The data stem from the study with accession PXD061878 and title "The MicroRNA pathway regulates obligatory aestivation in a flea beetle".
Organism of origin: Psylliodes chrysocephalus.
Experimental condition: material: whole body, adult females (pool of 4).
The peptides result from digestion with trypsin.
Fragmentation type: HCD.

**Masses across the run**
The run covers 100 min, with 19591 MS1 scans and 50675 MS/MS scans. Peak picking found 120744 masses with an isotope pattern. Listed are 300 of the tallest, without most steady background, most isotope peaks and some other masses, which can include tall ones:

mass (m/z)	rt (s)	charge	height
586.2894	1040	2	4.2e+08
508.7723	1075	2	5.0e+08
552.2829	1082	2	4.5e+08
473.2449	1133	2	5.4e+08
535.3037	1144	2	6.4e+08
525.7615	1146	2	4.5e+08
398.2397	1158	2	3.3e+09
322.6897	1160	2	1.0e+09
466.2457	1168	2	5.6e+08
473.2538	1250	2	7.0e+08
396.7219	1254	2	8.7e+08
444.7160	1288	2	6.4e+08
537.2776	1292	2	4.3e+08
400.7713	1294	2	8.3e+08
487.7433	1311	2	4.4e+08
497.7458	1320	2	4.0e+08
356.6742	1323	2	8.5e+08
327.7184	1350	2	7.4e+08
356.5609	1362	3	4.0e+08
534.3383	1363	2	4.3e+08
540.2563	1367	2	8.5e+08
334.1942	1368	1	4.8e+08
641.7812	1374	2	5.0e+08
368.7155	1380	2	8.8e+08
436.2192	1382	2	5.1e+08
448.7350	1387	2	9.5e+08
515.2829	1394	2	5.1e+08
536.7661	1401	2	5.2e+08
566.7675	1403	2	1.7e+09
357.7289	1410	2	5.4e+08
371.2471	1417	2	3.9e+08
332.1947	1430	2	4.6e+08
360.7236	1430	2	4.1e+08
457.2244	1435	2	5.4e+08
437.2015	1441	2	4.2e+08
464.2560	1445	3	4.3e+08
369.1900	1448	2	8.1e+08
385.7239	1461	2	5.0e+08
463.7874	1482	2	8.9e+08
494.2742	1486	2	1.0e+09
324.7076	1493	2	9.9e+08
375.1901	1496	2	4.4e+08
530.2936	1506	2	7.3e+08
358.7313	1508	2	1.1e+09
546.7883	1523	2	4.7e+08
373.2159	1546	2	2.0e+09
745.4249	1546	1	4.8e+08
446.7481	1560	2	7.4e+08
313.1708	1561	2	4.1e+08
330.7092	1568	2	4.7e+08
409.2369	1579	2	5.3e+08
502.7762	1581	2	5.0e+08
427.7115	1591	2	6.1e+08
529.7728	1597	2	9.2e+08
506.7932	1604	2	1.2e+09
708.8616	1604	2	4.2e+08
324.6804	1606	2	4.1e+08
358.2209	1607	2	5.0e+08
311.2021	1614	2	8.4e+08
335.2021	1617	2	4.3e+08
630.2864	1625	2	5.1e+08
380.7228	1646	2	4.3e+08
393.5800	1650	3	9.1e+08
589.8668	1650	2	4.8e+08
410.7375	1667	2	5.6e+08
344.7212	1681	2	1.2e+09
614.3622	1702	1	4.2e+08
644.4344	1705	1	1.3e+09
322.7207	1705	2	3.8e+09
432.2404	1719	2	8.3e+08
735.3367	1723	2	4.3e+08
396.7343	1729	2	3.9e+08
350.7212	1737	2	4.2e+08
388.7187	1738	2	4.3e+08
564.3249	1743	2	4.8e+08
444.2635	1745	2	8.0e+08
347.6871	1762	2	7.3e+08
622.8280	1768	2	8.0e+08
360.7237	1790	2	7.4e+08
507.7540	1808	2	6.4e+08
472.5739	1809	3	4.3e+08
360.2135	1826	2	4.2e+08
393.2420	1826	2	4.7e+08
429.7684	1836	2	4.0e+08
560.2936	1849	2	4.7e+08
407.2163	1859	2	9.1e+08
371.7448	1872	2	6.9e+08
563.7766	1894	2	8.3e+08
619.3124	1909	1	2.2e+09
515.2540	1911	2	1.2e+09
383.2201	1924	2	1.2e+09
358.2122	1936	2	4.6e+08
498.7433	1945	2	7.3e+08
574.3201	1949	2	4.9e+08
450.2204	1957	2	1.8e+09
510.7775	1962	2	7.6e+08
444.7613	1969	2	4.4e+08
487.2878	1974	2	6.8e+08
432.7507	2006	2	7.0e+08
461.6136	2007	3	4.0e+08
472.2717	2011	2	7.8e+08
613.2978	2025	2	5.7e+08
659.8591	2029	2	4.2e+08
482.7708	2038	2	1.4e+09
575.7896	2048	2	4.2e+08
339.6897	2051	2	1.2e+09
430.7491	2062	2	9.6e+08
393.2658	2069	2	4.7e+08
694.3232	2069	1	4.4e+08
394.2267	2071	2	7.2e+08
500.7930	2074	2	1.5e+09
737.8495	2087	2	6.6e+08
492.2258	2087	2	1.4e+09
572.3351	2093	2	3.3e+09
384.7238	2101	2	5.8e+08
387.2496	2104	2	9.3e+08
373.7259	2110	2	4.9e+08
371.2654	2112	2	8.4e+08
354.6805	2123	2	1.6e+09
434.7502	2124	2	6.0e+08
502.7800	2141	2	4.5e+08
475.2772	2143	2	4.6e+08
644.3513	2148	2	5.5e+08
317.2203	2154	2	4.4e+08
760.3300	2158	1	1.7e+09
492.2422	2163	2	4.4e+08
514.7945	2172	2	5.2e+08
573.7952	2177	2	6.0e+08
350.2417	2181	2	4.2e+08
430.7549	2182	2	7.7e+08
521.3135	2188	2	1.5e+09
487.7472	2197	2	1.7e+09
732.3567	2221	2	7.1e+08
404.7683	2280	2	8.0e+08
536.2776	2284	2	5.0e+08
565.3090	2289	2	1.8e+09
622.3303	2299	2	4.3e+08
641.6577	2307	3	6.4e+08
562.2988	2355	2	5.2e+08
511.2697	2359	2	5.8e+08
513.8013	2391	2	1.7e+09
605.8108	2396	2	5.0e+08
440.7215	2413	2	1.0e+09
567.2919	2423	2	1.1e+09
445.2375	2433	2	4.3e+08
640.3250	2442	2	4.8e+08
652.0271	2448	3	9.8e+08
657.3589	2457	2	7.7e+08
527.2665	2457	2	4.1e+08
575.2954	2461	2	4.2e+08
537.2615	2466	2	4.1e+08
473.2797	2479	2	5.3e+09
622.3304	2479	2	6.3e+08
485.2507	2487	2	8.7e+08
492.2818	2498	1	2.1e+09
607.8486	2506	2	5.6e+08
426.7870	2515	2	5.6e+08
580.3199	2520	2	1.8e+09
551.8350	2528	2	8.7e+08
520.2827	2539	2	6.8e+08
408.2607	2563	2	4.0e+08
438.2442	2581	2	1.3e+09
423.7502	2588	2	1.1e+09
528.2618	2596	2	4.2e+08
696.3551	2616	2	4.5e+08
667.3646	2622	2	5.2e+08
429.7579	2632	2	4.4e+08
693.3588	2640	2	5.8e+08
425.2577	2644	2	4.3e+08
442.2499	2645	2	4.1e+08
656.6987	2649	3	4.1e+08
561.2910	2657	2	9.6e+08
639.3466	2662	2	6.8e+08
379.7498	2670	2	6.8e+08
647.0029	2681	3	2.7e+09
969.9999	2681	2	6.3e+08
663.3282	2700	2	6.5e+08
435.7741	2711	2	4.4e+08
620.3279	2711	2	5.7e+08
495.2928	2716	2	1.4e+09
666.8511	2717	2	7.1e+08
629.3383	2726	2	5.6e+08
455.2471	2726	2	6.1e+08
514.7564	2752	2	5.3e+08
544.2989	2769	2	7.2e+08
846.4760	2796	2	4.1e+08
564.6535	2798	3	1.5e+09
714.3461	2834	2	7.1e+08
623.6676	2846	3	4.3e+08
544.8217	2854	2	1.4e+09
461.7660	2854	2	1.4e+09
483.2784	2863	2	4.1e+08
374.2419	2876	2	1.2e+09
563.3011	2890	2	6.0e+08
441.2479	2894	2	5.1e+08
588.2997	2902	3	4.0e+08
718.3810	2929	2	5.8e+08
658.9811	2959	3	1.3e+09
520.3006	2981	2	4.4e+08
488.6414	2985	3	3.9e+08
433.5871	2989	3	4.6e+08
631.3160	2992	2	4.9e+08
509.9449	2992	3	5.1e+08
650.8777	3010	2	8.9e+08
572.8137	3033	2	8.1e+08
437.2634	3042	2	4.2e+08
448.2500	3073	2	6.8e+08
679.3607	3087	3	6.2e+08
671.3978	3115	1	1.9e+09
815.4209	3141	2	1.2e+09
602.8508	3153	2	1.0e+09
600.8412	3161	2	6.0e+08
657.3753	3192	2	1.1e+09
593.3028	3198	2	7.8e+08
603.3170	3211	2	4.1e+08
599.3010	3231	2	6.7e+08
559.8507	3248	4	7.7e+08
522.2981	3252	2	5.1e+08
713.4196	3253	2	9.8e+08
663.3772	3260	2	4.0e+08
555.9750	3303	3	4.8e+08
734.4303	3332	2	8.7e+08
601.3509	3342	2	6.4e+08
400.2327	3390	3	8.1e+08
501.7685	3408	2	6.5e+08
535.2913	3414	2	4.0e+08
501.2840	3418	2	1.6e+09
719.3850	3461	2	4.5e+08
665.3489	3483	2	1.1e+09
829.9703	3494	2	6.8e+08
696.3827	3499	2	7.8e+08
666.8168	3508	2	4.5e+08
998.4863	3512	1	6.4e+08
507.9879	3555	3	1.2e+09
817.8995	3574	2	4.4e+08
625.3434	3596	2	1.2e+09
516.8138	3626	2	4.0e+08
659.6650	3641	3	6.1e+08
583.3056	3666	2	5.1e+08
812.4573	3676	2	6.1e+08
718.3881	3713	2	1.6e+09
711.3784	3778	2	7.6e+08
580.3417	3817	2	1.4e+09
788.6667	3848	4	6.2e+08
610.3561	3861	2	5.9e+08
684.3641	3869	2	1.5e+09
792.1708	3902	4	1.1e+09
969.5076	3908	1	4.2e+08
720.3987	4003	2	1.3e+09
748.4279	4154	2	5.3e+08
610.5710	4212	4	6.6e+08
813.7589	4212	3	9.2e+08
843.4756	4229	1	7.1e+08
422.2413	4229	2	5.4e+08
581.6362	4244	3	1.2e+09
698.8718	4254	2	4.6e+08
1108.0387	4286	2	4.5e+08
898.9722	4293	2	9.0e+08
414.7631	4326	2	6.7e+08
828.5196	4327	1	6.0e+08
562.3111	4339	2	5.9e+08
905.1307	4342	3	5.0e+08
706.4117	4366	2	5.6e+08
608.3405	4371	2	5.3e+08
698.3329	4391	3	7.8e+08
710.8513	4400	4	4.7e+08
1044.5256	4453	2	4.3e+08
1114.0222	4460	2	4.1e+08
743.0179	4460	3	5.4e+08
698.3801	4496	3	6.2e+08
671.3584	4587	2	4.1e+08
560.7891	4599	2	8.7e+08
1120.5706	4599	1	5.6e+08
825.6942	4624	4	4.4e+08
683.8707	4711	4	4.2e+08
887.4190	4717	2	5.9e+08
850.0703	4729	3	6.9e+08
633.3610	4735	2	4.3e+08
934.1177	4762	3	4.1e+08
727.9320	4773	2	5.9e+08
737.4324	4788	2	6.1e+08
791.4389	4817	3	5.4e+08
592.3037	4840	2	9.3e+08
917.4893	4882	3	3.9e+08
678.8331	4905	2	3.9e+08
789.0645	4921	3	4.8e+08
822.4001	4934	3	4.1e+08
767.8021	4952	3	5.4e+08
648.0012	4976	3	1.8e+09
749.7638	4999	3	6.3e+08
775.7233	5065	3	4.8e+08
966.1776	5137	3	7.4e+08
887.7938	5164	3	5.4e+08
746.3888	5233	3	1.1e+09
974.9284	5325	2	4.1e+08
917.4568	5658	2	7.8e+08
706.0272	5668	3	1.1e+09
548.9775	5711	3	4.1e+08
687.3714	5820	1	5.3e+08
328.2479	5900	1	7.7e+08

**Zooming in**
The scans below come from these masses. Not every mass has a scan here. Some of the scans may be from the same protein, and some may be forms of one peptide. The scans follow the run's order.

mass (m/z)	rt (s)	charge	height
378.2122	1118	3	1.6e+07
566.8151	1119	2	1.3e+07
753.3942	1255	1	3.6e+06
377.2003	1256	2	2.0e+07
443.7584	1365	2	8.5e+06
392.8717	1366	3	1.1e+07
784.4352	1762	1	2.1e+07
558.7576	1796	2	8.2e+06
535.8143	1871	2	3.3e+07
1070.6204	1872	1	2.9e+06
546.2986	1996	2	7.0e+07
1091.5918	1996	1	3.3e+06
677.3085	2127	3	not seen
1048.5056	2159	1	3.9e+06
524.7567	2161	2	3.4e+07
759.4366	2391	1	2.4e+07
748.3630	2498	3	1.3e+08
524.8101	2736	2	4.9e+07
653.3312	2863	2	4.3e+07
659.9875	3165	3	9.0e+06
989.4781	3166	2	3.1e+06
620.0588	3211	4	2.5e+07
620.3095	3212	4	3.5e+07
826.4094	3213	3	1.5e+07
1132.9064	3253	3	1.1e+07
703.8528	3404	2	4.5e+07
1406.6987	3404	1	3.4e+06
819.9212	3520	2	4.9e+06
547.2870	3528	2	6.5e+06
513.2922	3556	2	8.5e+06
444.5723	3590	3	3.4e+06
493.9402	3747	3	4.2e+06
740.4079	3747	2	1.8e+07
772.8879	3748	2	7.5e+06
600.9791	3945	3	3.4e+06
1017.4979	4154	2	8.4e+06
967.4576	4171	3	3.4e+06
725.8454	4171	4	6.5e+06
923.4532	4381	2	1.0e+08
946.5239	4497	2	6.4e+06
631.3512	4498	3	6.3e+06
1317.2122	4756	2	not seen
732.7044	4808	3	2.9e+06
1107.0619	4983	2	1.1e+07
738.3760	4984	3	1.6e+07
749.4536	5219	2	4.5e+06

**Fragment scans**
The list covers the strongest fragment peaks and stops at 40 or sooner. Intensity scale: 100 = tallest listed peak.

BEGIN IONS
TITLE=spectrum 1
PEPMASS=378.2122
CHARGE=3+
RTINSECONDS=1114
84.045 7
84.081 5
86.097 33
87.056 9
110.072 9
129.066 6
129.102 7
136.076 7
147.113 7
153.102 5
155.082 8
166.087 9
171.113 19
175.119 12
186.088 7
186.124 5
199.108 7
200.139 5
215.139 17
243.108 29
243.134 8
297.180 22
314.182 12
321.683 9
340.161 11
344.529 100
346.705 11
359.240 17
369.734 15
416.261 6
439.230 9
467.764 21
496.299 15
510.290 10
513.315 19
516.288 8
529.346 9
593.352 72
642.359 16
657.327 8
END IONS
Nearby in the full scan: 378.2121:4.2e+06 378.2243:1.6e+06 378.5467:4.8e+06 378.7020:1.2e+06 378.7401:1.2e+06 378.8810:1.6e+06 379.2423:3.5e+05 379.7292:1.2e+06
Explained peaks: y10 3+ 344.529, y5 593.352, immonium L/I 86.097, internal GAN 243.108, y5 2+ 297.180, y9 2+ 467.764, a2 171.113, y3 359.240, y4 496.299, y1 175.119, internal PGAN 340.161, immonium H 110.072, immonium N 87.056, internal PGANV 439.230, y10 2+ 516.288, b2 199.108
Sequence: TPGANVPHALR
Confidence in the match: confident
Other candidates: nothing close

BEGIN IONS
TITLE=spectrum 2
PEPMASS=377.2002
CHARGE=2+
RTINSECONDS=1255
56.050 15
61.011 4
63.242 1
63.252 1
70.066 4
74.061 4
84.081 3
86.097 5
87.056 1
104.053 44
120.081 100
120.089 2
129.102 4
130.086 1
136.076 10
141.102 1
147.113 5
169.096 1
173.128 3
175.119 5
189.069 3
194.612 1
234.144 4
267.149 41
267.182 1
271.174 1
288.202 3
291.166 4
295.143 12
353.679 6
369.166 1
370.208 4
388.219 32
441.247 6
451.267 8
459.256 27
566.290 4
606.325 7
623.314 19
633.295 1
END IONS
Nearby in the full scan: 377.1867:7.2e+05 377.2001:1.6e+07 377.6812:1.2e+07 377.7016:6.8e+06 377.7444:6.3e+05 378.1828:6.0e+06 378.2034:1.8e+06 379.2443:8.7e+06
Explained peaks: immonium F 120.081, a2 267.149, y4 388.219, y5 459.256, b2 295.143, y6 606.325, y5-H2O 441.247, y1 147.113, y3 291.166, y4-H2O 370.208, y1-H2O 129.102, immonium P 70.066, y2 234.144, immonium K-NH3 84.081, internal AP-CO 141.102, y4 2+ 194.612, internal AP 169.096, y1-NH3 130.086
Sequence: FFAPGSK
Confidence in the match: confident
Other candidates: nothing close

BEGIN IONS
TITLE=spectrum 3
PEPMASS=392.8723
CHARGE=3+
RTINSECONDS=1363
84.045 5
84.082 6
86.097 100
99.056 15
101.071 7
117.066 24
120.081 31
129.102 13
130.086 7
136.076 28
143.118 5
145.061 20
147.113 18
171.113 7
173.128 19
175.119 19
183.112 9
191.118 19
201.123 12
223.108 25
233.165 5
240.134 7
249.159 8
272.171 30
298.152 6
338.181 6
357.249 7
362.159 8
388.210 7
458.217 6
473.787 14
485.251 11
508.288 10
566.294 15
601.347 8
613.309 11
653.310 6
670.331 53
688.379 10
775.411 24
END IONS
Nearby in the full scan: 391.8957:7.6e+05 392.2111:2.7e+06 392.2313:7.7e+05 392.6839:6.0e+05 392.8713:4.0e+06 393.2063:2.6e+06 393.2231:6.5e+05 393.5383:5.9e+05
Explained peaks: immonium L/I 86.097, immonium F 120.081, a2 117.066, y7 775.411, b2 145.061, y1 147.113, y1-H2O 129.102, y6 688.379, y5 601.347, y7 2+ 388.210, y1-NH3 130.086, immonium K-NH3 84.082
Sequence: GSGSISSGFHLK
Confidence in the match: probable
Other candidates: nothing close

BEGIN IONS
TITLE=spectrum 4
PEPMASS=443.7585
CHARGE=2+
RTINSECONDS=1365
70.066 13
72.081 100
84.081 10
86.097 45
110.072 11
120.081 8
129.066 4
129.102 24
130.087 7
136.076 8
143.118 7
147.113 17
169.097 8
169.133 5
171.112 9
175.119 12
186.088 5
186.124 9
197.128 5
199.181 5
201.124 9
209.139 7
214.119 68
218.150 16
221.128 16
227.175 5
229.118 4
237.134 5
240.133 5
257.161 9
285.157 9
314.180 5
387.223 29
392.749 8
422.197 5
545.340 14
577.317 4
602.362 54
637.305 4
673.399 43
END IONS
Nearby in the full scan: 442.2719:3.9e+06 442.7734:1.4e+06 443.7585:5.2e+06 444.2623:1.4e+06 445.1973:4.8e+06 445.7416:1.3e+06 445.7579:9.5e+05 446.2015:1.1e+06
Explained peaks: immonium V 72.081, b3 214.119, y6 602.362, immonium L/I 86.097, y7 673.399, y5 545.340, y1 175.119, a3 186.124, internal VA 171.112, b4 285.157, internal SI 201.124, a4 257.161, internal VA-CO 143.118, internal IL-CO 199.181, internal IL 227.175, internal AGG 186.088, internal AG 129.066
Sequence: GGVAGGSILR
Confidence in the match: probable
Other candidates: nothing close

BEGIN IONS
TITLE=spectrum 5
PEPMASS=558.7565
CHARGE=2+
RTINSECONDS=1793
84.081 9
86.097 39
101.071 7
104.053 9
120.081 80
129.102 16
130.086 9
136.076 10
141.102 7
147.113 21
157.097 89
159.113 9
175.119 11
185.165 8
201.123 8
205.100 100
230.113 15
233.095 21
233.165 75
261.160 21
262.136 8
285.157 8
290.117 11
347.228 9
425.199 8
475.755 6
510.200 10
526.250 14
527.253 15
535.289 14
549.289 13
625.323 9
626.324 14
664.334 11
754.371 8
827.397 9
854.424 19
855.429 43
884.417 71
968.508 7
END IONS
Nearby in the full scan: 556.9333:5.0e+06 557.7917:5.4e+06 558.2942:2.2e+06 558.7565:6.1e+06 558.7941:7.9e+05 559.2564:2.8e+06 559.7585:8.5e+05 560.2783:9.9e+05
Explained peaks: none made
Sequence: unassigned

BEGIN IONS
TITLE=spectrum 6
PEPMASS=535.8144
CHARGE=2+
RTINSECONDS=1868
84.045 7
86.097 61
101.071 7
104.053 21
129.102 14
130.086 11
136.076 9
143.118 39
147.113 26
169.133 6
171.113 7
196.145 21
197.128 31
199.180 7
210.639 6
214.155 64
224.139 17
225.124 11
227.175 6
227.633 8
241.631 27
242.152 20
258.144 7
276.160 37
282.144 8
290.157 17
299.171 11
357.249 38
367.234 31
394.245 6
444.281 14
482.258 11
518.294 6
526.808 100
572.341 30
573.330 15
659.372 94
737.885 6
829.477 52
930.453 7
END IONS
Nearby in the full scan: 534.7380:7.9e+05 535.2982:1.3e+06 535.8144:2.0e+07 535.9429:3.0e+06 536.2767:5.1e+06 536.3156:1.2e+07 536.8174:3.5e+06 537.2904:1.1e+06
Explained peaks: prec-H2O 2+ 526.808, y7 659.372, a2 214.155, immonium L/I 86.097, y9 829.477, internal LG-CO 143.118, y3 357.249, y6 572.341, y1 147.113, b2 242.152, b2-H2O 224.139, y1-H2O 129.102, y4 444.281, b2-NH3 225.124, y1-NH3 130.086, b5-NH3 482.258, b3 299.171, b3-NH3 282.144, a1 101.071, immonium Q-NH3 84.045, internal GIS 258.144, internal LG 171.113, b4-H2O 394.245
Sequence: QLGISGASPLK
Confidence in the match: confident
Other candidates: nothing close

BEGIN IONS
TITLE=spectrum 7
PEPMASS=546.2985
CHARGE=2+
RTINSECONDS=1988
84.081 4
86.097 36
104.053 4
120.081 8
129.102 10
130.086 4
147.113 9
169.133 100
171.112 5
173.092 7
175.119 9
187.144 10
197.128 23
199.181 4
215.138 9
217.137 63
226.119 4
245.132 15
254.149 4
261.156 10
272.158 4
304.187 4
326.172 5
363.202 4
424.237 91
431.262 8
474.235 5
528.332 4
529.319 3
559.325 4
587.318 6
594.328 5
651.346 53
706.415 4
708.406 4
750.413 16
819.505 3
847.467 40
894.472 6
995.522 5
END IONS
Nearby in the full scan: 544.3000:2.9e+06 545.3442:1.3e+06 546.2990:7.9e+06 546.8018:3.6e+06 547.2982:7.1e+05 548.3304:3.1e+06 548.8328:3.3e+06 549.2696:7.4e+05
Explained peaks: internal PV-CO 169.133, y8 2+ 424.237, a2 217.137, y6 651.346, y8 847.467, immonium L/I 86.097, internal PV 197.128, y7 750.413, b2 245.132, y1-H2O 129.102, y2 261.156, y1 147.113, y4 431.262, internal PVGYGI 587.318, internal GI 171.112, y5 594.328, internal PVGYG 474.235, immonium K-NH3 84.081, internal PVG 254.149, immonium M 104.053, y1-NH3 130.086
Sequence: LMPVGYGINK
Confidence in the match: confident
Other candidates: nothing close

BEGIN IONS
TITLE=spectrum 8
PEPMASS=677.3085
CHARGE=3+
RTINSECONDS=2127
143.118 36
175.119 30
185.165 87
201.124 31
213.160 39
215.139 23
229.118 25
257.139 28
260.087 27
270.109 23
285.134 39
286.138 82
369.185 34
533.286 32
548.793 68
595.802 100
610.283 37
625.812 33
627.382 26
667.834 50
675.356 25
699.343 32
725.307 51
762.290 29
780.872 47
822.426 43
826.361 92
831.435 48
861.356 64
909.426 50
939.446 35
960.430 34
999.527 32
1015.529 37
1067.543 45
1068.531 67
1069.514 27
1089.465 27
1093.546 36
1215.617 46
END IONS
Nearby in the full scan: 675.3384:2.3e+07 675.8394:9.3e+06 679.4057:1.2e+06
Explained peaks: y7 826.361, b9 861.356, y6 725.307, y5 610.283, y8 939.446, b10 960.430, b8 762.290, b3 260.087, b11 1089.465
Sequence: SGDSDGKDVVELTDSNFDK as its M+2 isotope
Confidence in the match: probable
Other candidates: nothing close

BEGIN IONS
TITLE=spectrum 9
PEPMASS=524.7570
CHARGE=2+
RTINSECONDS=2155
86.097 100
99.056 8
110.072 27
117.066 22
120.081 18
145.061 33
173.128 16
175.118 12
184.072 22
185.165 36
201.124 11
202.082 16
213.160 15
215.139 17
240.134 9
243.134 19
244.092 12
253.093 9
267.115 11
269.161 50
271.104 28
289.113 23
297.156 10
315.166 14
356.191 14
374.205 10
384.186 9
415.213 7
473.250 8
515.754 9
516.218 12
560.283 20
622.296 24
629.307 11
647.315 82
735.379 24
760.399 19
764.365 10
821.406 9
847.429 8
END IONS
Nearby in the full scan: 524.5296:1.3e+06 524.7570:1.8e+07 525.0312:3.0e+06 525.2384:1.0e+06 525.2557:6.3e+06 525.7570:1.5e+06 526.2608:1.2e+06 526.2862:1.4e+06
Relative to scan 3, this peptide measures about 128.10 Da lighter. Recurring here: that scan's b2. Moved by the same mass: that scan's y5 to 473.250 (y4 here), y6 to 560.283 (y5 here), y7 to 647.315 (y6 here).
Explained peaks: immonium L/I 86.097, y6 647.315, y2 269.161, b2 145.061, b4-H2O 271.104, immonium H 110.072, b4 289.113, a2 117.066, b3-H2O 184.072, y5 560.283, y7 760.399, immonium F 120.081, internal SI-CO 173.128, b3 202.082, internal SI 201.124, y6-H2O 629.307, prec-H2O 2+ 515.754, b5-H2O 384.186, y8 847.429, y4 473.250, y8-H2O 2+ 415.213
Sequence: GSGSISSGFHL
Confidence in the match: confident
Other candidates: nothing close

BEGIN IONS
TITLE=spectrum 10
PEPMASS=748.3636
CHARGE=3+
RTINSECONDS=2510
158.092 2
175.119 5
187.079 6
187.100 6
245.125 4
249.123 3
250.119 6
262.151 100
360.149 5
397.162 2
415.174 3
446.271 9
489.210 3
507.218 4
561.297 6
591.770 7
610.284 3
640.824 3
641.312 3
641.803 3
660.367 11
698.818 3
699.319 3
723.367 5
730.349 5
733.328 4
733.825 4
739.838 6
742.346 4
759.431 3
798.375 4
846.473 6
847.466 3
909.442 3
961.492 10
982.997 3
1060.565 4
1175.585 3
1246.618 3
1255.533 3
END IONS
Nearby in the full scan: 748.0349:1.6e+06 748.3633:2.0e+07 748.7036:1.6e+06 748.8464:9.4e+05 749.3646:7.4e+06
Explained peaks: none made
Sequence: no reliable match

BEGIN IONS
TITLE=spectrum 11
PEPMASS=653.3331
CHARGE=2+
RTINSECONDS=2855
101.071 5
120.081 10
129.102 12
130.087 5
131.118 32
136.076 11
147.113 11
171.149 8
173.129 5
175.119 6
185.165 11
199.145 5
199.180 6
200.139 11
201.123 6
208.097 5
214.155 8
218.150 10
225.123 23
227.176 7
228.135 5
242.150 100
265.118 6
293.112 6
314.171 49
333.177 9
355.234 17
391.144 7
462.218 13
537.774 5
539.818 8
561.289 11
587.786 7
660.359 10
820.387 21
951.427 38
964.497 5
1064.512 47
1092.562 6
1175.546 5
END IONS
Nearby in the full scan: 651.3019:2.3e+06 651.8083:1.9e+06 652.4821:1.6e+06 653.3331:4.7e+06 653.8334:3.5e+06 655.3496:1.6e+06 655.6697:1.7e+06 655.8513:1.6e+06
Explained peaks: b2 242.150, y9 1064.512, y8 951.427, b2-NH3 225.123, y7 820.387, b3 355.234, y4 462.218, y1-H2O 129.102, y5 561.289, y1 147.113, y2-H2O 200.139, y2 218.150, y6 660.359, y3 333.177, a2 214.155, internal VV-CO 171.149, y10-H2O 2+ 587.786, internal MC(+57.02)V 391.144, y2-NH3 201.123, immonium Q 101.071, internal VV 199.145, y10-NH3 1175.546, y1-NH3 130.087
Sequence: LQIMC(+57.02)VVEDAK
Confidence in the match: confident
Other candidates: nothing close

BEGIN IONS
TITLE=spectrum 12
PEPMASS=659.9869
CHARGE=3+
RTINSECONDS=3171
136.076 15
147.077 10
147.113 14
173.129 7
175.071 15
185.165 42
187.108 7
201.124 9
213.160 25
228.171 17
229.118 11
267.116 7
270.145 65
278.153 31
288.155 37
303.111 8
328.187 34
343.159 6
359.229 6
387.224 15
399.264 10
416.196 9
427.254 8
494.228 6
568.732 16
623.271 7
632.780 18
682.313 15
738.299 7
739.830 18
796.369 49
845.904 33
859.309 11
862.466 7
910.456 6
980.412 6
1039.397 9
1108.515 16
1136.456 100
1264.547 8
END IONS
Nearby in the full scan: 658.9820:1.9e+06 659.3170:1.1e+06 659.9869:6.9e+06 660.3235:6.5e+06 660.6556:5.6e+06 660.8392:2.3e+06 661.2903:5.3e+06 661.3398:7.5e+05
Explained peaks: y9 1136.456, b3-H2O 270.145, y13 2+ 796.369, internal IV-CO 185.165, b3 288.155, internal VLD 328.187, y14 2+ 845.904, y2 278.153, internal IV 213.160, y10 2+ 632.780, y12 2+ 739.830, internal VK 228.171, y9 2+ 568.732, b4 387.224, b2 175.071, y11 2+ 682.313, y1 147.113, internal LD 229.118, a2 147.077, y8 1039.397, internal SI 201.124, internal VLDV 427.254, y10 1264.547, y6 738.299, y5 623.271, internal SI-CO 173.129, y4 494.228, a4 359.229
Sequence: SSIVLDVKPWDDETDMK
Confidence in the match: confident
Other candidates: nothing close

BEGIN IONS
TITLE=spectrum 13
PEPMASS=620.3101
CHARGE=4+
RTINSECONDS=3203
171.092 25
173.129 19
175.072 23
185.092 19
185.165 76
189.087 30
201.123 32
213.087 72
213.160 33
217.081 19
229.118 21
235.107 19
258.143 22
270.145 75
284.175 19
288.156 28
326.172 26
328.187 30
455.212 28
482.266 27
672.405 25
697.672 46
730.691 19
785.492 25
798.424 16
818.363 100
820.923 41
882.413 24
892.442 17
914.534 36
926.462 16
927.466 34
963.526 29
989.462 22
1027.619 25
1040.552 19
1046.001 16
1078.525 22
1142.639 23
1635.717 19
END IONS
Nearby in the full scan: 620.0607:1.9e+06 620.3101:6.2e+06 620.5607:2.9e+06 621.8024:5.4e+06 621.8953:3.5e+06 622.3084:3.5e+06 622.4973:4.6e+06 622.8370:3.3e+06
Explained peaks: y13 2+ 818.363, b3-H2O 270.145, y17 3+ 697.672, internal VLD 328.187, b3 288.156, y14 2+ 882.413, b2 175.072, y16 2+ 989.462, y2-H2O 258.143, y13 1635.717, y18 3+ 730.691, y7 892.442, y17 2+ 1046.001
Sequence: SSIVLDVKPWDDETDMKELEK as its M+1 isotope
Confidence in the match: probable
Other candidates: nothing close

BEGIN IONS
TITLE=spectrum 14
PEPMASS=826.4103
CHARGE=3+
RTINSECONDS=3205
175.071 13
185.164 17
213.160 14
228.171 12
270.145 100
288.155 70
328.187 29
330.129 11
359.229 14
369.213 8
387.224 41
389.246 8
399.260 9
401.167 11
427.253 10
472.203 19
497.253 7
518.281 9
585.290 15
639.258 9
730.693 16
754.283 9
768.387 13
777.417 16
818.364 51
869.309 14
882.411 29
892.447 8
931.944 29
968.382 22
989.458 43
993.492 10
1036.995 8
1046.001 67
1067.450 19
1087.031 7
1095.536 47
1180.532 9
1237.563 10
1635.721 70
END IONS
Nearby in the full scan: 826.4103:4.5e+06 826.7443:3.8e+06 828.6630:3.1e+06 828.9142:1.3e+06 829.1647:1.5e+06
Compared with scan 12, this peptide measures about 499.27 Da heavier. Recurring here: scan 12's b2, b3 and b4. Shifted by that mass, divided by the ion's charge: scan 12's y2 to 777.417 (y6 here), y4 to 993.492 (y8 here), y6 to 1237.563 (y10 here), y9 to 1635.721 (y13 here), y9 2+ to 818.364 (y13 2+ here).
Explained peaks: b3-H2O 270.145, y13 1635.721, b3 288.155, y17 2+ 1046.001, y13 2+ 818.364, y18 2+ 1095.536, y16 2+ 989.458, b4 387.224, y15 2+ 931.944, y14 2+ 882.411, internal VLD 328.187, internal IV-CO 185.164, y6 777.417, y18 3+ 730.693, a4 359.229, internal IV 213.160, y19 3+ 768.387, b2 175.071, internal VK 228.171, y8 993.492, internal VLDV 427.253, y10 1237.563, y4 518.281, y7 892.447, b4-H2O 369.213, y17-H2O 2+ 1036.995, y8 2+ 497.253, y18-NH3 2+ 1087.031
Sequence: SSIVLDVKPWDDETDMKELEK
Confidence in the match: confident
Other candidates: nothing close

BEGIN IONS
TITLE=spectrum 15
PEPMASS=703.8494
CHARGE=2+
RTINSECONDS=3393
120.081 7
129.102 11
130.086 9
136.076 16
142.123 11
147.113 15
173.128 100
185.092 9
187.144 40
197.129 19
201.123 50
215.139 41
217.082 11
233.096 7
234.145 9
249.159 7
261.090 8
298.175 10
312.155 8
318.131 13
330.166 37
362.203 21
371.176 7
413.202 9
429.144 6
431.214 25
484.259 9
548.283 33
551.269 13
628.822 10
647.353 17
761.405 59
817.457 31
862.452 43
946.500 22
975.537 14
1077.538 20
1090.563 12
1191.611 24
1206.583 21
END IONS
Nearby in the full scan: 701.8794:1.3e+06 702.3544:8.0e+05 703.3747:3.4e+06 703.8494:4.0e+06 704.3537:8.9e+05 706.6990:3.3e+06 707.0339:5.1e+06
Explained peaks: a2 173.128, b2 201.123, b3 330.166, y5 548.283, y8 817.457, y9 946.500, y4 362.203, y11 1206.583, y10 1077.538, y6 647.353, y1 147.113, y1-H2O 129.102, y1-NH3 130.086, y2 234.145, b3-H2O 312.155, internal EM 261.090, internal EM-CO 233.096
Sequence: SIEMEGLVWGASK
Confidence in the match: probable
Other candidates: nothing close

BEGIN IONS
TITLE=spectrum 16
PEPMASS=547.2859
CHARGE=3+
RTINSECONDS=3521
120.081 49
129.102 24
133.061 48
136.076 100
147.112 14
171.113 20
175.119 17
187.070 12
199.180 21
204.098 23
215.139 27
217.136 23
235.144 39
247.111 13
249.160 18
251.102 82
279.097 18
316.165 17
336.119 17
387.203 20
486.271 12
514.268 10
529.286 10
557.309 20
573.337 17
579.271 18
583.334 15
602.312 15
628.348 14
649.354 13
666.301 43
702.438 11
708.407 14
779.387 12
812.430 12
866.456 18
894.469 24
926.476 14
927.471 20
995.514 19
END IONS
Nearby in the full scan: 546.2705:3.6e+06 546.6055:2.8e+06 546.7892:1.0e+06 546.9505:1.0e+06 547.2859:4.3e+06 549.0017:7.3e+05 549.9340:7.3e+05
Explained peaks: immonium F 120.081, y7 666.301, a2 215.139, y1-H2O 129.102, y4-H2O 387.203, y6 579.271, y1 147.112, y8 779.387, b5-H2O 514.268
Sequence: EIFAAVSAALSSSSNGK as its M+1 isotope
Confidence in the match: probable
Other candidates: nothing close

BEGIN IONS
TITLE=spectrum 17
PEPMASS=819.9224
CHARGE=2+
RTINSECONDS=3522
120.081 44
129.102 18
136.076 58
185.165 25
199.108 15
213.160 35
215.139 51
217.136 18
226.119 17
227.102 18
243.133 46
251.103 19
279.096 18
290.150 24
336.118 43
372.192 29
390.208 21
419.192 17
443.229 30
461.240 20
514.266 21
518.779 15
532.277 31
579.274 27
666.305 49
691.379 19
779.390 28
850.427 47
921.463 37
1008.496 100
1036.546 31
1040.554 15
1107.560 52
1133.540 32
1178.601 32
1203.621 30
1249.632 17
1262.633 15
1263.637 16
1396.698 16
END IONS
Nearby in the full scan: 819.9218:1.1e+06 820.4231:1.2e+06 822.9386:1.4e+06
Explained peaks: y11 1008.496, y12 1107.560, a2 215.139, y7 666.305, y9 850.427, b2 243.133, immonium F 120.081, y10 921.463, y13 1178.601, b5 532.277, b4-H2O 443.229, b3-H2O 372.192, y8 779.390, y6 579.274, internal FAA 290.150, b5-H2O 514.266, b4 461.240, y1-H2O 129.102, y14 1249.632, y15 1396.698
Sequence: EIFAAVSAALSSSSNGK
Confidence in the match: confident
Other candidates: nothing close

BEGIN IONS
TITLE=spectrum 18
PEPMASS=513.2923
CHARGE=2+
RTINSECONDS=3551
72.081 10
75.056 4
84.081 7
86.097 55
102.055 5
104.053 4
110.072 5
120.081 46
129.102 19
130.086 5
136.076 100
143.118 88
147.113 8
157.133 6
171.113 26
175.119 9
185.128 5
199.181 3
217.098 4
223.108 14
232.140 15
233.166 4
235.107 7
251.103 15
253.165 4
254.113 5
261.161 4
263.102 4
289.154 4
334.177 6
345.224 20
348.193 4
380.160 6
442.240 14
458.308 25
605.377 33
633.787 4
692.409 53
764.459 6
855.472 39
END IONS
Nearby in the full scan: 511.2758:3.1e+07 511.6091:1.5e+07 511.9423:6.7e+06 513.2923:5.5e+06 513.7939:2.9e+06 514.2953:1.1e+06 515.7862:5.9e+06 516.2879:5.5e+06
Explained peaks: immonium Y 136.076, a2 143.118, immonium L/I 86.097, y6 692.409, immonium F 120.081, y7 855.472, y5 605.377, b2 171.113, y4 458.308, y3 345.224, internal YS 251.103, y2 232.140, internal YS-CO 223.108, y1 175.119, internal SF 235.107, b3 334.177, internal SF-H2O 217.098, internal FL-CO 233.166, internal SFL 348.193, internal FL 261.161
Sequence: GIYSFLIGR
Confidence in the match: confident
Other candidates: nothing close

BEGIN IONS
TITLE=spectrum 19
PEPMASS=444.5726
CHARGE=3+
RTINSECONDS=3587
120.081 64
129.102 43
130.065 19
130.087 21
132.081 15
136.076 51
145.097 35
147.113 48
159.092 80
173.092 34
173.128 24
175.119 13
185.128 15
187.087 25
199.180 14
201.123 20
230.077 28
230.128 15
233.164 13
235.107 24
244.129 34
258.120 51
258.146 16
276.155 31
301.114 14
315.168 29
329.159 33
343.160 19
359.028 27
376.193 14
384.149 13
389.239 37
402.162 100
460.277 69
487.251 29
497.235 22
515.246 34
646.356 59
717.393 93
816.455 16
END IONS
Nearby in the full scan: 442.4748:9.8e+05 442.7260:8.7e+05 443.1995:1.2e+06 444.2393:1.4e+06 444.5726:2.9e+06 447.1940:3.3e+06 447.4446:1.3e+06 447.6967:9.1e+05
Explained peaks: b4 402.162, y6 717.393, immonium W 159.092, y4 460.277, y5 646.356, y1 147.113, y1-H2O 129.102, y3 389.239, a2 145.097, b5 515.246, b2 173.092, internal AWA 329.159, y2 276.155, y5-NH3 2+ 315.168, a5 487.251, internal ND 230.077, b5-H2O 497.235, y1-NH3 130.087, internal NDI 343.160, y7 816.455, y2-H2O 258.146, internal AL 185.128, internal AND 301.114, b4-H2O 384.149
Sequence: TANDIVAWALEK as its M+1 isotope
Confidence in the match: confident
Other candidates: nothing close

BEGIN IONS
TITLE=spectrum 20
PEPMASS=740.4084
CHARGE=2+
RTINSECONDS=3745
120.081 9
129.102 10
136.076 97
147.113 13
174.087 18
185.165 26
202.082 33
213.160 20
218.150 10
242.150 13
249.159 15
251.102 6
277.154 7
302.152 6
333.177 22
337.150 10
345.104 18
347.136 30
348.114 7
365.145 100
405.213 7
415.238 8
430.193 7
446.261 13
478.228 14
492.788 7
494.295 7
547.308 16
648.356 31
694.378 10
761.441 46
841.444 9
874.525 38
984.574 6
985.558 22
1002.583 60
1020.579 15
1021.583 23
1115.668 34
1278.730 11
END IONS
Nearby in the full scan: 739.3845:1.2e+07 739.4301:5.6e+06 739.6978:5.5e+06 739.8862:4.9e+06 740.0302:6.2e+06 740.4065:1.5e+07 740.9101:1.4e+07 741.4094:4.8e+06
Explained peaks: b3 365.145, immonium Y 136.076, y9 1002.583, y7 761.441, y8 874.525, y10 1115.668, b2 202.082, y6 648.356, b3-H2O 347.136, y3 333.177, y9-NH3 985.558, a2 174.087, y5 547.308, internal YI-CO 249.159, b4 478.228, y1 147.113, internal IQ 242.150, y4 446.261, y11 1278.730, a3 337.150, y1-H2O 129.102, internal YI 277.154, internal YIQ 405.213, y9-H2O 2+ 492.788, y9-H2O 984.574, internal SY 251.102
Sequence: NSYIQILTTIGEK
Confidence in the match: confident
Other candidates: nothing close

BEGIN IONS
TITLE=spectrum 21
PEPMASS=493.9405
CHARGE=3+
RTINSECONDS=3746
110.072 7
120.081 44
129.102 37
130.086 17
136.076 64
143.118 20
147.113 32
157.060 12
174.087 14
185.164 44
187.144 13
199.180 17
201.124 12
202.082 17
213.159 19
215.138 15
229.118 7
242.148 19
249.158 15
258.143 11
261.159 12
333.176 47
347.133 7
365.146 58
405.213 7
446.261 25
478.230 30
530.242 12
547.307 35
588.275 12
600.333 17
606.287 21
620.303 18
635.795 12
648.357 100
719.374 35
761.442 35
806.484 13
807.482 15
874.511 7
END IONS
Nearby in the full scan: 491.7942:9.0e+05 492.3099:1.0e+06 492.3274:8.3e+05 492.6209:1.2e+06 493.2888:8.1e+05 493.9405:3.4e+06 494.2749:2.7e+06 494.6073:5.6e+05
The same neutral mass as scan 20, at another charge and at about the same time. Recurring here: that scan's b4, y1, y3, y4, y5, y6, y7 and y8.
Explained peaks: y6 648.357, immonium Y 136.076, b3 365.146, y3 333.176, y1-H2O 129.102, y7 761.442, y5 547.307, b6 719.374, y1 147.113, b4 478.230, y4 446.261, b5 606.287, internal IQ 242.148, y1-NH3 130.086, b2 202.082, internal LT 215.138, a2 174.087, internal LT-CO 187.144, b5-H2O 588.275, y2-H2O 258.143, b3-H2O 347.133, y8 874.511, internal YIQ 405.213
Sequence: NSYIQILTTIGEK
Confidence in the match: confident
Other candidates: nothing close

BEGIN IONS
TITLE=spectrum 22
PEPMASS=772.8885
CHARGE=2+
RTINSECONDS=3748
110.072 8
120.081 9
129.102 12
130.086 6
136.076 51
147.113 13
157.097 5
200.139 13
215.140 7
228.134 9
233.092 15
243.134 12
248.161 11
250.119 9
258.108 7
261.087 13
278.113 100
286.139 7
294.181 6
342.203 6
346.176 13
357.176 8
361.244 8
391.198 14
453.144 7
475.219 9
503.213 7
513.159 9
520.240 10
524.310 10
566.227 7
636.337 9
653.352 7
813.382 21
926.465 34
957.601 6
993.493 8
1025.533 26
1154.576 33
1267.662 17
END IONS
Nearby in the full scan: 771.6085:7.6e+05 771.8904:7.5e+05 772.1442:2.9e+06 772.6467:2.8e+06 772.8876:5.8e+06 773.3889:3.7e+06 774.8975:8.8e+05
Explained peaks: b2 278.113, immonium Y 136.076, y7 926.465, y9 1154.576, y8 1025.533, y6 813.382, y10 1267.662, b3 391.198, y1 147.113, b2-NH3 261.087, internal NI-CO 200.139, internal IE 243.134, y1-H2O 129.102, y2 248.161, b4 520.240, y4 524.310, a2 250.119, internal NI 228.134, y3 361.244, internal NIE 357.176, internal LC(+57.02)EY 566.227, internal C(+57.02)EY 453.144, b4-NH3 503.213, y5 653.352, internal IT 215.140, y1-NH3 130.086, internal IEV 342.203
Sequence: YNIEVLC(+57.02)EYITK
Confidence in the match: confident
Other candidates: nothing close

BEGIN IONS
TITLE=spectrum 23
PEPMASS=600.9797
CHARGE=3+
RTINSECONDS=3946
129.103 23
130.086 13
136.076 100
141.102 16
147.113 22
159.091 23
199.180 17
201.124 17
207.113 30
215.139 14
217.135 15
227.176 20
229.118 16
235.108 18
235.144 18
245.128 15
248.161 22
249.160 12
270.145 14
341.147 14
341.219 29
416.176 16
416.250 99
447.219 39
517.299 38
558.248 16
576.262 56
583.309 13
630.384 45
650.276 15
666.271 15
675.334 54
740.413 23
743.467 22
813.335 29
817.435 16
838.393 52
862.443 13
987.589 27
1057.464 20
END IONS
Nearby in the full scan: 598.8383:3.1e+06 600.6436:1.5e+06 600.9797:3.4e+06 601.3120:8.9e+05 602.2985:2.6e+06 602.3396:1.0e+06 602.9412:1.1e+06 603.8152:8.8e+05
Explained peaks: immonium Y 136.076, y4 416.250, y6 630.384, y5 517.299, a2 207.113, b6 813.335, y9 987.589, y1-H2O 129.103, y2 248.161, y1 147.113, y7 743.467, b8 1057.464, internal IL 227.176, b2 235.108, internal IL-CO 199.180, internal FMH 416.176, internal PF-CO 217.135, internal PF 245.128, b5 650.276, internal TPA 270.145, internal LT 215.139, y1-NH3 130.086
Sequence: FSFMHYPFILTPATK as its M+1 isotope
Confidence in the match: confident
Other candidates: nothing close

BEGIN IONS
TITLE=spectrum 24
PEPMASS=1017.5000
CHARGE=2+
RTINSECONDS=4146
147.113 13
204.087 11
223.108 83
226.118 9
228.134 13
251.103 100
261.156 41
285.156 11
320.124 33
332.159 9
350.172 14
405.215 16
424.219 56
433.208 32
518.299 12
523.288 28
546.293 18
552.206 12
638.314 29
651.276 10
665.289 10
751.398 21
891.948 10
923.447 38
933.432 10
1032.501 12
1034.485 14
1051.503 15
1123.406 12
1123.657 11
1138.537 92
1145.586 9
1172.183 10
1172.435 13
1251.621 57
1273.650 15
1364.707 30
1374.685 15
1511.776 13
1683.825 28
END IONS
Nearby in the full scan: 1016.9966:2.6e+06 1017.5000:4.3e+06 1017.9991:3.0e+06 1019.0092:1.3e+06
Explained peaks: b2 251.103, y10 1138.537, a2 223.108, y11 1251.621, y3 424.219, y2 261.156, y8 923.447, internal N(+0.98)GF 320.124, internal N(+0.98)GFL 433.208, y12 1364.707, y5 638.314, y4 523.288, y15 1683.825, y6 751.398, y9 1051.503, b3 350.172, y9-NH3 1034.485, y1 147.113, y13 1511.776, y16 2+ 891.948, b6-H2O 651.276, b3-H2O 332.159
Sequence: SYVN(+0.98)GFLLSQGDIDVYNK as its M+1 isotope
Confidence in the match: probable
Other candidates: nothing close

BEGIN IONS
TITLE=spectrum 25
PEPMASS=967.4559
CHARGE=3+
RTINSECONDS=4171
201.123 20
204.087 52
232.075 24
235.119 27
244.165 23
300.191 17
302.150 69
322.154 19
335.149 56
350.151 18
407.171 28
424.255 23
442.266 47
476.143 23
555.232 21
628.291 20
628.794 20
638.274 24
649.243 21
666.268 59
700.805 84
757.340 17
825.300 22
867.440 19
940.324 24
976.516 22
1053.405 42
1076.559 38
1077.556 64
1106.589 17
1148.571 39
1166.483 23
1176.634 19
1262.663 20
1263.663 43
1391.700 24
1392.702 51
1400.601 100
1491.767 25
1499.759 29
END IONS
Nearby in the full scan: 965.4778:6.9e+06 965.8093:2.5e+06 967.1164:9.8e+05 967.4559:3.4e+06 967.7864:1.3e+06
Explained peaks: y11 1400.601, y11 2+ 700.805, y2 335.149, y8 1053.405, y19 2+ 1148.571, b13 1499.759, internal PH 235.119, b2 232.075, y7 940.324, y9 1166.483, b4 476.143, y6 825.300, b11-H2O 2+ 13C 628.794, b11-H2O 2+ 628.291, internal SI 201.123, b15 2+ 867.440, internal IVS 300.191, y12 2+ 757.340
Sequence: AC(+57.02)EDKPLC(+57.02)IVSILPHILDC(+57.02)QSDC(+57.02)R as its M+1 isotope
Confidence in the match: probable
Other candidates: nothing close

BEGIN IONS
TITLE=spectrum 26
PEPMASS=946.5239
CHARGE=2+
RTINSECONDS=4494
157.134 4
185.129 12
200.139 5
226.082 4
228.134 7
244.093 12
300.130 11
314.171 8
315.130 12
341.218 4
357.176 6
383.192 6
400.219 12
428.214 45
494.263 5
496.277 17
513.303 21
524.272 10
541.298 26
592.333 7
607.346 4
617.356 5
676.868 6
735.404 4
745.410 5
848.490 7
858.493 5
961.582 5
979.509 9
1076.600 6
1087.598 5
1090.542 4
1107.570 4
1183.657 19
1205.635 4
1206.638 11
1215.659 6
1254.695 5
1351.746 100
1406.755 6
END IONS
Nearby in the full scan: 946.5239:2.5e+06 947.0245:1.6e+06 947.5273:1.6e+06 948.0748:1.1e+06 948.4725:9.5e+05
Explained peaks: y12 1351.746, b4 428.214, b5 541.298, a5 513.303, y10 1183.657, internal AEN 315.130, b2 185.129, internal EN 244.093, a4 400.219, b5-NH3 524.272, b3 314.171, y10 2+ 592.333, internal NI 228.134, internal ENI 357.176, internal NI-CO 200.139, y7 858.493, y6 745.410, y5 617.356, y11 1254.695, internal PAPEV 494.263, internal PAPEVI 607.346, a2 157.134, internal VIQ 341.218, internal EN-H2O 226.082
Sequence: LAENIPAPEVIQLLDEK
Confidence in the match: confident
Other candidates: nothing close
Apparently also in the isolation window: NGQWSIVQGLTIDDFAK (2+), giving b3 300.130, y9 979.509, y10 1107.570, y11 1206.638, y13 1406.755

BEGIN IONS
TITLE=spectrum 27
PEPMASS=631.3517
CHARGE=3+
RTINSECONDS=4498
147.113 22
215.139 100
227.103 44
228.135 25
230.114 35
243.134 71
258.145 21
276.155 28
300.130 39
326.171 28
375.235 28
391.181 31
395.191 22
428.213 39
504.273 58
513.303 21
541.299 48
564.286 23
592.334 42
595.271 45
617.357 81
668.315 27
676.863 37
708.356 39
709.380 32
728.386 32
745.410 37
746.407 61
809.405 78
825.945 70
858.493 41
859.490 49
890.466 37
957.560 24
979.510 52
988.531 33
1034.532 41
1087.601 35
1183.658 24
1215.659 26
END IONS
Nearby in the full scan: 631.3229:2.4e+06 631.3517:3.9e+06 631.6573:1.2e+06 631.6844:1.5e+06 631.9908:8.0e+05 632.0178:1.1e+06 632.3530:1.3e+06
The same neutral mass as scan 26, at another charge and at about the same time. Shared peaks include that scan's b4, b5, y5, y6, y7, y10 and y10 2+.
Explained peaks: y5 617.357, y4 504.273, b5 541.299, y10 2+ 592.334, y7 858.493, b4 428.213, y6 745.410, y6-NH3 728.386, b7 709.380, y3 391.181, y2 276.155, internal PEV 326.171, y8 957.560, y10 1183.658, internal PAPE 395.191, y1 147.113, y2-H2O 258.145, a5 513.303
Sequence: LAENIPAPEVIQLLDEK
Confidence in the match: confident
Other candidates: nothing close
Apparently also in the isolation window: NGQWSIVQGLTIDDFAK (3+), giving b3 300.130, y5 595.271, y6 708.356, y7 809.405, y9 979.510

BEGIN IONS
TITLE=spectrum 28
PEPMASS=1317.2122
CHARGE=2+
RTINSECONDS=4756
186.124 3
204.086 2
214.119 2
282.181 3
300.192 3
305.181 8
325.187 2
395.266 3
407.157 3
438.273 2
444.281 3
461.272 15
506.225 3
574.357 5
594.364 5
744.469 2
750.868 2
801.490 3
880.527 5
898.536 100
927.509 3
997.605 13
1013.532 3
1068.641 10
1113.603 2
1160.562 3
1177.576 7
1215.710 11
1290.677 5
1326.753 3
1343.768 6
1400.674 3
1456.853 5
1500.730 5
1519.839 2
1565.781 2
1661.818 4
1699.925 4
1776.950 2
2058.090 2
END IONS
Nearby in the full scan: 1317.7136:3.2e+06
Explained peaks: y10 898.536, y5 461.272, y11 997.605, y13 1215.710, y12 1068.641, y3 305.181, b10 1177.576, y14 1343.768, y6 574.357, y15 1456.853, y10-H2O 880.527, y17 1699.925, b3-H2O 282.181, b3 300.192, b4-H2O 395.266, y9 801.490, y14-NH3 1326.753, internal AVPG 325.187, y8 744.469, internal PGGLI 438.273, internal GVG 214.119, y20 2058.090, b13 1565.781
Sequence: IVSLYTEQNELQFAVPGGLIGVGTK
Confidence in the match: confident
Other candidates: nothing close

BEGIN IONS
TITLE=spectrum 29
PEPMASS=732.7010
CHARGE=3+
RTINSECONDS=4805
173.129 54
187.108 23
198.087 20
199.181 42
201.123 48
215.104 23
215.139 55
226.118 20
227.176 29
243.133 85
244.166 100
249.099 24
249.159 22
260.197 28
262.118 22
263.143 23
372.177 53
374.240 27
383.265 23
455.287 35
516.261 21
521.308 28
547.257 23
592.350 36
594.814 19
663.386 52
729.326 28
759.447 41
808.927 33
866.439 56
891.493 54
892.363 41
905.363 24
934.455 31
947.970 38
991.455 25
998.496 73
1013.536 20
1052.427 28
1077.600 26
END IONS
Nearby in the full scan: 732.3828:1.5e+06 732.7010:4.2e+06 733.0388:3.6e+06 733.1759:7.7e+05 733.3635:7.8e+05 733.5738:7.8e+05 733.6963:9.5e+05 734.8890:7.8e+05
Explained peaks: b2 243.133, a2 215.139, y8 891.493, b3 372.177, y6 663.386, y7-NH3 759.447, y5 592.350, y2 260.197, b6 729.326, y4 521.308, y3 374.240, y10 1077.600, b8 991.455, y11-NH3 2+ 594.814
Sequence: LEEIEDYVQSVDIAAFNKI
Confidence in the match: probable
Other candidates: nothing close

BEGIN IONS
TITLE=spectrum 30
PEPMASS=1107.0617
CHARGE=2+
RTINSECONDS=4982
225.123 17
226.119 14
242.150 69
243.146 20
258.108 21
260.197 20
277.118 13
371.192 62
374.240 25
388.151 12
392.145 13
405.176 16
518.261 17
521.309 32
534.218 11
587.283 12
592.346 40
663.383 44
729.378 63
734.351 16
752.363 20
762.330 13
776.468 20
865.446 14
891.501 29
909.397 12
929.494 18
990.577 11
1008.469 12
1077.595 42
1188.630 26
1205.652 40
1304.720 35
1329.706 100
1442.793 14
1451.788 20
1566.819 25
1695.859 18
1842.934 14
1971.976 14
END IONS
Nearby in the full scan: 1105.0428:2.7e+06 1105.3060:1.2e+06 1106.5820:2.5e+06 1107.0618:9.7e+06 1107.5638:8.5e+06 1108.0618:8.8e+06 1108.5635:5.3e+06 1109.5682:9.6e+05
Explained peaks: b2 242.150, b3 371.192, y6 663.383, y10 1077.595, y5 592.346, y11 1205.652, y12 1304.720, y4 521.309, y8 891.501, y11-NH3 1188.630, y14 1566.819, y3 374.240, internal QE 258.108, y13 1451.788, y7 776.468, internal NK 243.146, y2 260.197, y15 1695.859, b2-NH3 225.123, b4 518.261, internal QEF 405.176, y17 1971.976, y16 1842.934, internal FED 392.145, b6 762.330, internal EF 277.118, b8 1008.469, b7 909.397, internal QEFE 534.218
Sequence: IQEFEDFVQSVDIAAFNKI
Confidence in the match: confident
Other candidates: nothing close

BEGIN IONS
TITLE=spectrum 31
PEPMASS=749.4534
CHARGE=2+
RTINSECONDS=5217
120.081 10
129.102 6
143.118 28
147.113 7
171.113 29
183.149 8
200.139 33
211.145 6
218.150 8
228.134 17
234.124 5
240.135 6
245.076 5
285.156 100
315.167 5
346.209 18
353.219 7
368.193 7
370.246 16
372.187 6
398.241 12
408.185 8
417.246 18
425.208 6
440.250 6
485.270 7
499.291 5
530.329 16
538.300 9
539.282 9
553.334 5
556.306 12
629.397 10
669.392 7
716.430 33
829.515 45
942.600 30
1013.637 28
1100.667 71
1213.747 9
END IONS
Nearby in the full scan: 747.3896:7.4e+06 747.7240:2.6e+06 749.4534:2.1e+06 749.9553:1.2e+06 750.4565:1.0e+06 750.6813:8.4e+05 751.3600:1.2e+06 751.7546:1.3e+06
Explained peaks: b3 285.156, y12 1100.667, y9 829.515, y8 716.430, y2-H2O 200.139, y10 942.600, b2 171.113, a2 143.118, y11 1013.637, y5 417.246, y4 346.209, internal IN 228.134, y6 530.329, a4 370.246, b6 556.306, b4 398.241, y7 629.397, b6-H2O 538.300, b6-NH3 539.282, y13 1213.747, y2 218.150, b7 669.392, y1 147.113, b5 485.270, y1-H2O 129.102, internal NIS 315.167
Sequence: GINISAIISVLAGAAK
Confidence in the match: confident
Other candidates: nothing close

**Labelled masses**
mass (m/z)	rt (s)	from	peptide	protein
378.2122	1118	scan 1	TPGANVPHALR	Elongation factor 1-beta (A0A9P0CE77)
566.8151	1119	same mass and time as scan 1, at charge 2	TPGANVPHALR	Elongation factor 1-beta (A0A9P0CE77)
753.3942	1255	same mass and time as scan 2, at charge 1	FFAPGSK	Protein disulfide-isomerase A6 homolog (A0A9P0CPK9)
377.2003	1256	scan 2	FFAPGSK	Protein disulfide-isomerase A6 homolog (A0A9P0CPK9)
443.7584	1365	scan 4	GGVAGGSILR	protein-synthesizing GTPase (A0A9P0GA73)
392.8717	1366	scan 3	GSGSISSGFHLK	Uncharacterized protein (A0A9P0DBL2)
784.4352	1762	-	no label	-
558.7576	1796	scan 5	no label	-
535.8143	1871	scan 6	QLGISGASPLK	Elongation factor 1-beta (A0A9P0CE77)
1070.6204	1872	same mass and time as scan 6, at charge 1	QLGISGASPLK	Elongation factor 1-beta (A0A9P0CE77)
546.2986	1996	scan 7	LMPVGYGINK	Elongation factor 1-beta (A0A9P0CE77)
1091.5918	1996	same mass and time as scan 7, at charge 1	LMPVGYGINK	Elongation factor 1-beta (A0A9P0CE77)
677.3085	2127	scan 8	SGDSDGKDVVELTDSNFDK as its M+2 isotope	Protein disulfide-isomerase A6 homolog (A0A9P0CPK9)
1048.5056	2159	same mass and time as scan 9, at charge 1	GSGSISSGFHL	Uncharacterized protein (A0A9P0DBL2)
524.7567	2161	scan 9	GSGSISSGFHL	Uncharacterized protein (A0A9P0DBL2)
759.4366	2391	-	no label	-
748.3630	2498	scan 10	no label	-
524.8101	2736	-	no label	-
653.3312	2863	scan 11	LQIMC(+57.02)VVEDAK	Elongation factor 1-beta (A0A9P0CE77)
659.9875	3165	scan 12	SSIVLDVKPWDDETDMK	Elongation factor 1-beta (A0A9P0CE77)
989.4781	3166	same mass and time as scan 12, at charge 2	SSIVLDVKPWDDETDMK	Elongation factor 1-beta (A0A9P0CE77)
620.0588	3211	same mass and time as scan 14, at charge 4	SSIVLDVKPWDDETDMKELEK	Elongation factor 1-beta (A0A9P0CE77)
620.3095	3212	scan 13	SSIVLDVKPWDDETDMKELEK as its M+1 isotope	Elongation factor 1-beta (A0A9P0CE77)
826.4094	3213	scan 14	SSIVLDVKPWDDETDMKELEK	Elongation factor 1-beta (A0A9P0CE77)
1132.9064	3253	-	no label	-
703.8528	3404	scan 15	SIEMEGLVWGASK	Elongation factor 1-beta (A0A9P0CE77)
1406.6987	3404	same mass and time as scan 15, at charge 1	SIEMEGLVWGASK	Elongation factor 1-beta (A0A9P0CE77)
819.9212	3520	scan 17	EIFAAVSAALSSSSNGK	Uncharacterized protein (A0A9P0DBL2)
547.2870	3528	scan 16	EIFAAVSAALSSSSNGK as its M+1 isotope	Uncharacterized protein (A0A9P0DBL2)
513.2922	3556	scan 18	GIYSFLIGR	Delta(14)-sterol reductase (A0A9P0GMB6)
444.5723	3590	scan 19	TANDIVAWALEK as its M+1 isotope	Protein disulfide-isomerase A6 homolog (A0A9P0CPK9)
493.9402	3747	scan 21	NSYIQILTTIGEK	Protein disulfide-isomerase A6 homolog (A0A9P0CPK9)
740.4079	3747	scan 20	NSYIQILTTIGEK	Protein disulfide-isomerase A6 homolog (A0A9P0CPK9)
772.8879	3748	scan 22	YNIEVLC(+57.02)EYITK	protein-synthesizing GTPase (A0A9P0GA73)
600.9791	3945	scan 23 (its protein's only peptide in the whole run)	FSFMHYPFILTPATK as its M+1 isotope	Ubiquitin-protein ligase E3A (A0A9P0GKC3) (rests on one peptide)
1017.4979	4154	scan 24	SYVN(+0.98)GFLLSQGDIDVYNK as its M+1 isotope	Elongation factor 1-beta (A0A9P0CE77)
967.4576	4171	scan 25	AC(+57.02)EDKPLC(+57.02)IVSILPHILDC(+57.02)QSDC(+57.02)R as its M+1 isotope	Protein disulfide-isomerase A6 homolog (A0A9P0CPK9)
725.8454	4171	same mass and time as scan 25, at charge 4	AC(+57.02)EDKPLC(+57.02)IVSILPHILDC(+57.02)QSDC(+57.02)R as its M+1 isotope	Protein disulfide-isomerase A6 homolog (A0A9P0CPK9)
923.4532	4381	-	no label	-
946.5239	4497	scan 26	LAENIPAPEVIQLLDEK	Protein disulfide-isomerase A6 homolog (A0A9P0CPK9)
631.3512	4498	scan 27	LAENIPAPEVIQLLDEK	Protein disulfide-isomerase A6 homolog (A0A9P0CPK9)
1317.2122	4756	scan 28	IVSLYTEQNELQFAVPGGLIGVGTK	protein-synthesizing GTPase (A0A9P0GA73)
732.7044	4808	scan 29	LEEIEDYVQSVDIAAFNKI	Elongation factor 1-delta (A0A9P0CMZ4)
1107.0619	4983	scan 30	IQEFEDFVQSVDIAAFNKI	Elongation factor 1-beta (A0A9P0CE77)
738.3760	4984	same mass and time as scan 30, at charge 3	IQEFEDFVQSVDIAAFNKI	Elongation factor 1-beta (A0A9P0CE77)
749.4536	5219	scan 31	GINISAIISVLAGAAK	Uncharacterized protein (A0A9P0DBL2)

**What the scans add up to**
- Scans 1, 6, 7, 11, 12, 13, 14, 15, 24 and 30: 9 peptides of Elongation factor 1-beta (PSYICH_LOCUS2090, A0A9P0CE77). These scans cover residues 23-40, 44-54, 69-79, 134-154, 158-191 and 201-219 of its 219 residues.
- Scans 2, 8, 19, 20, 21, 25, 26 and 27: 6 peptides of Protein disulfide-isomerase A6 homolog (PSYICH_LOCUS4479, A0A9P0CPK9). These scans cover residues 145-163, 229-235, 246-274 and 279-315 of its 427 residues.
- Scans 3, 9, 16, 17 and 31: 4 peptides of Uncharacterized protein (PSYICH_LOCUS15704, A0A9P0DBL2). These scans cover residues 404-419, 512-528 and 1026-1037 of its 1068 residues.
- Scans 4, 22 and 28: 3 peptides of protein-synthesizing GTPase (PSYICH_LOCUS9084, A0A9P0GA73). These scans cover residues 231-242, 277-286 and 319-343 of its 471 residues.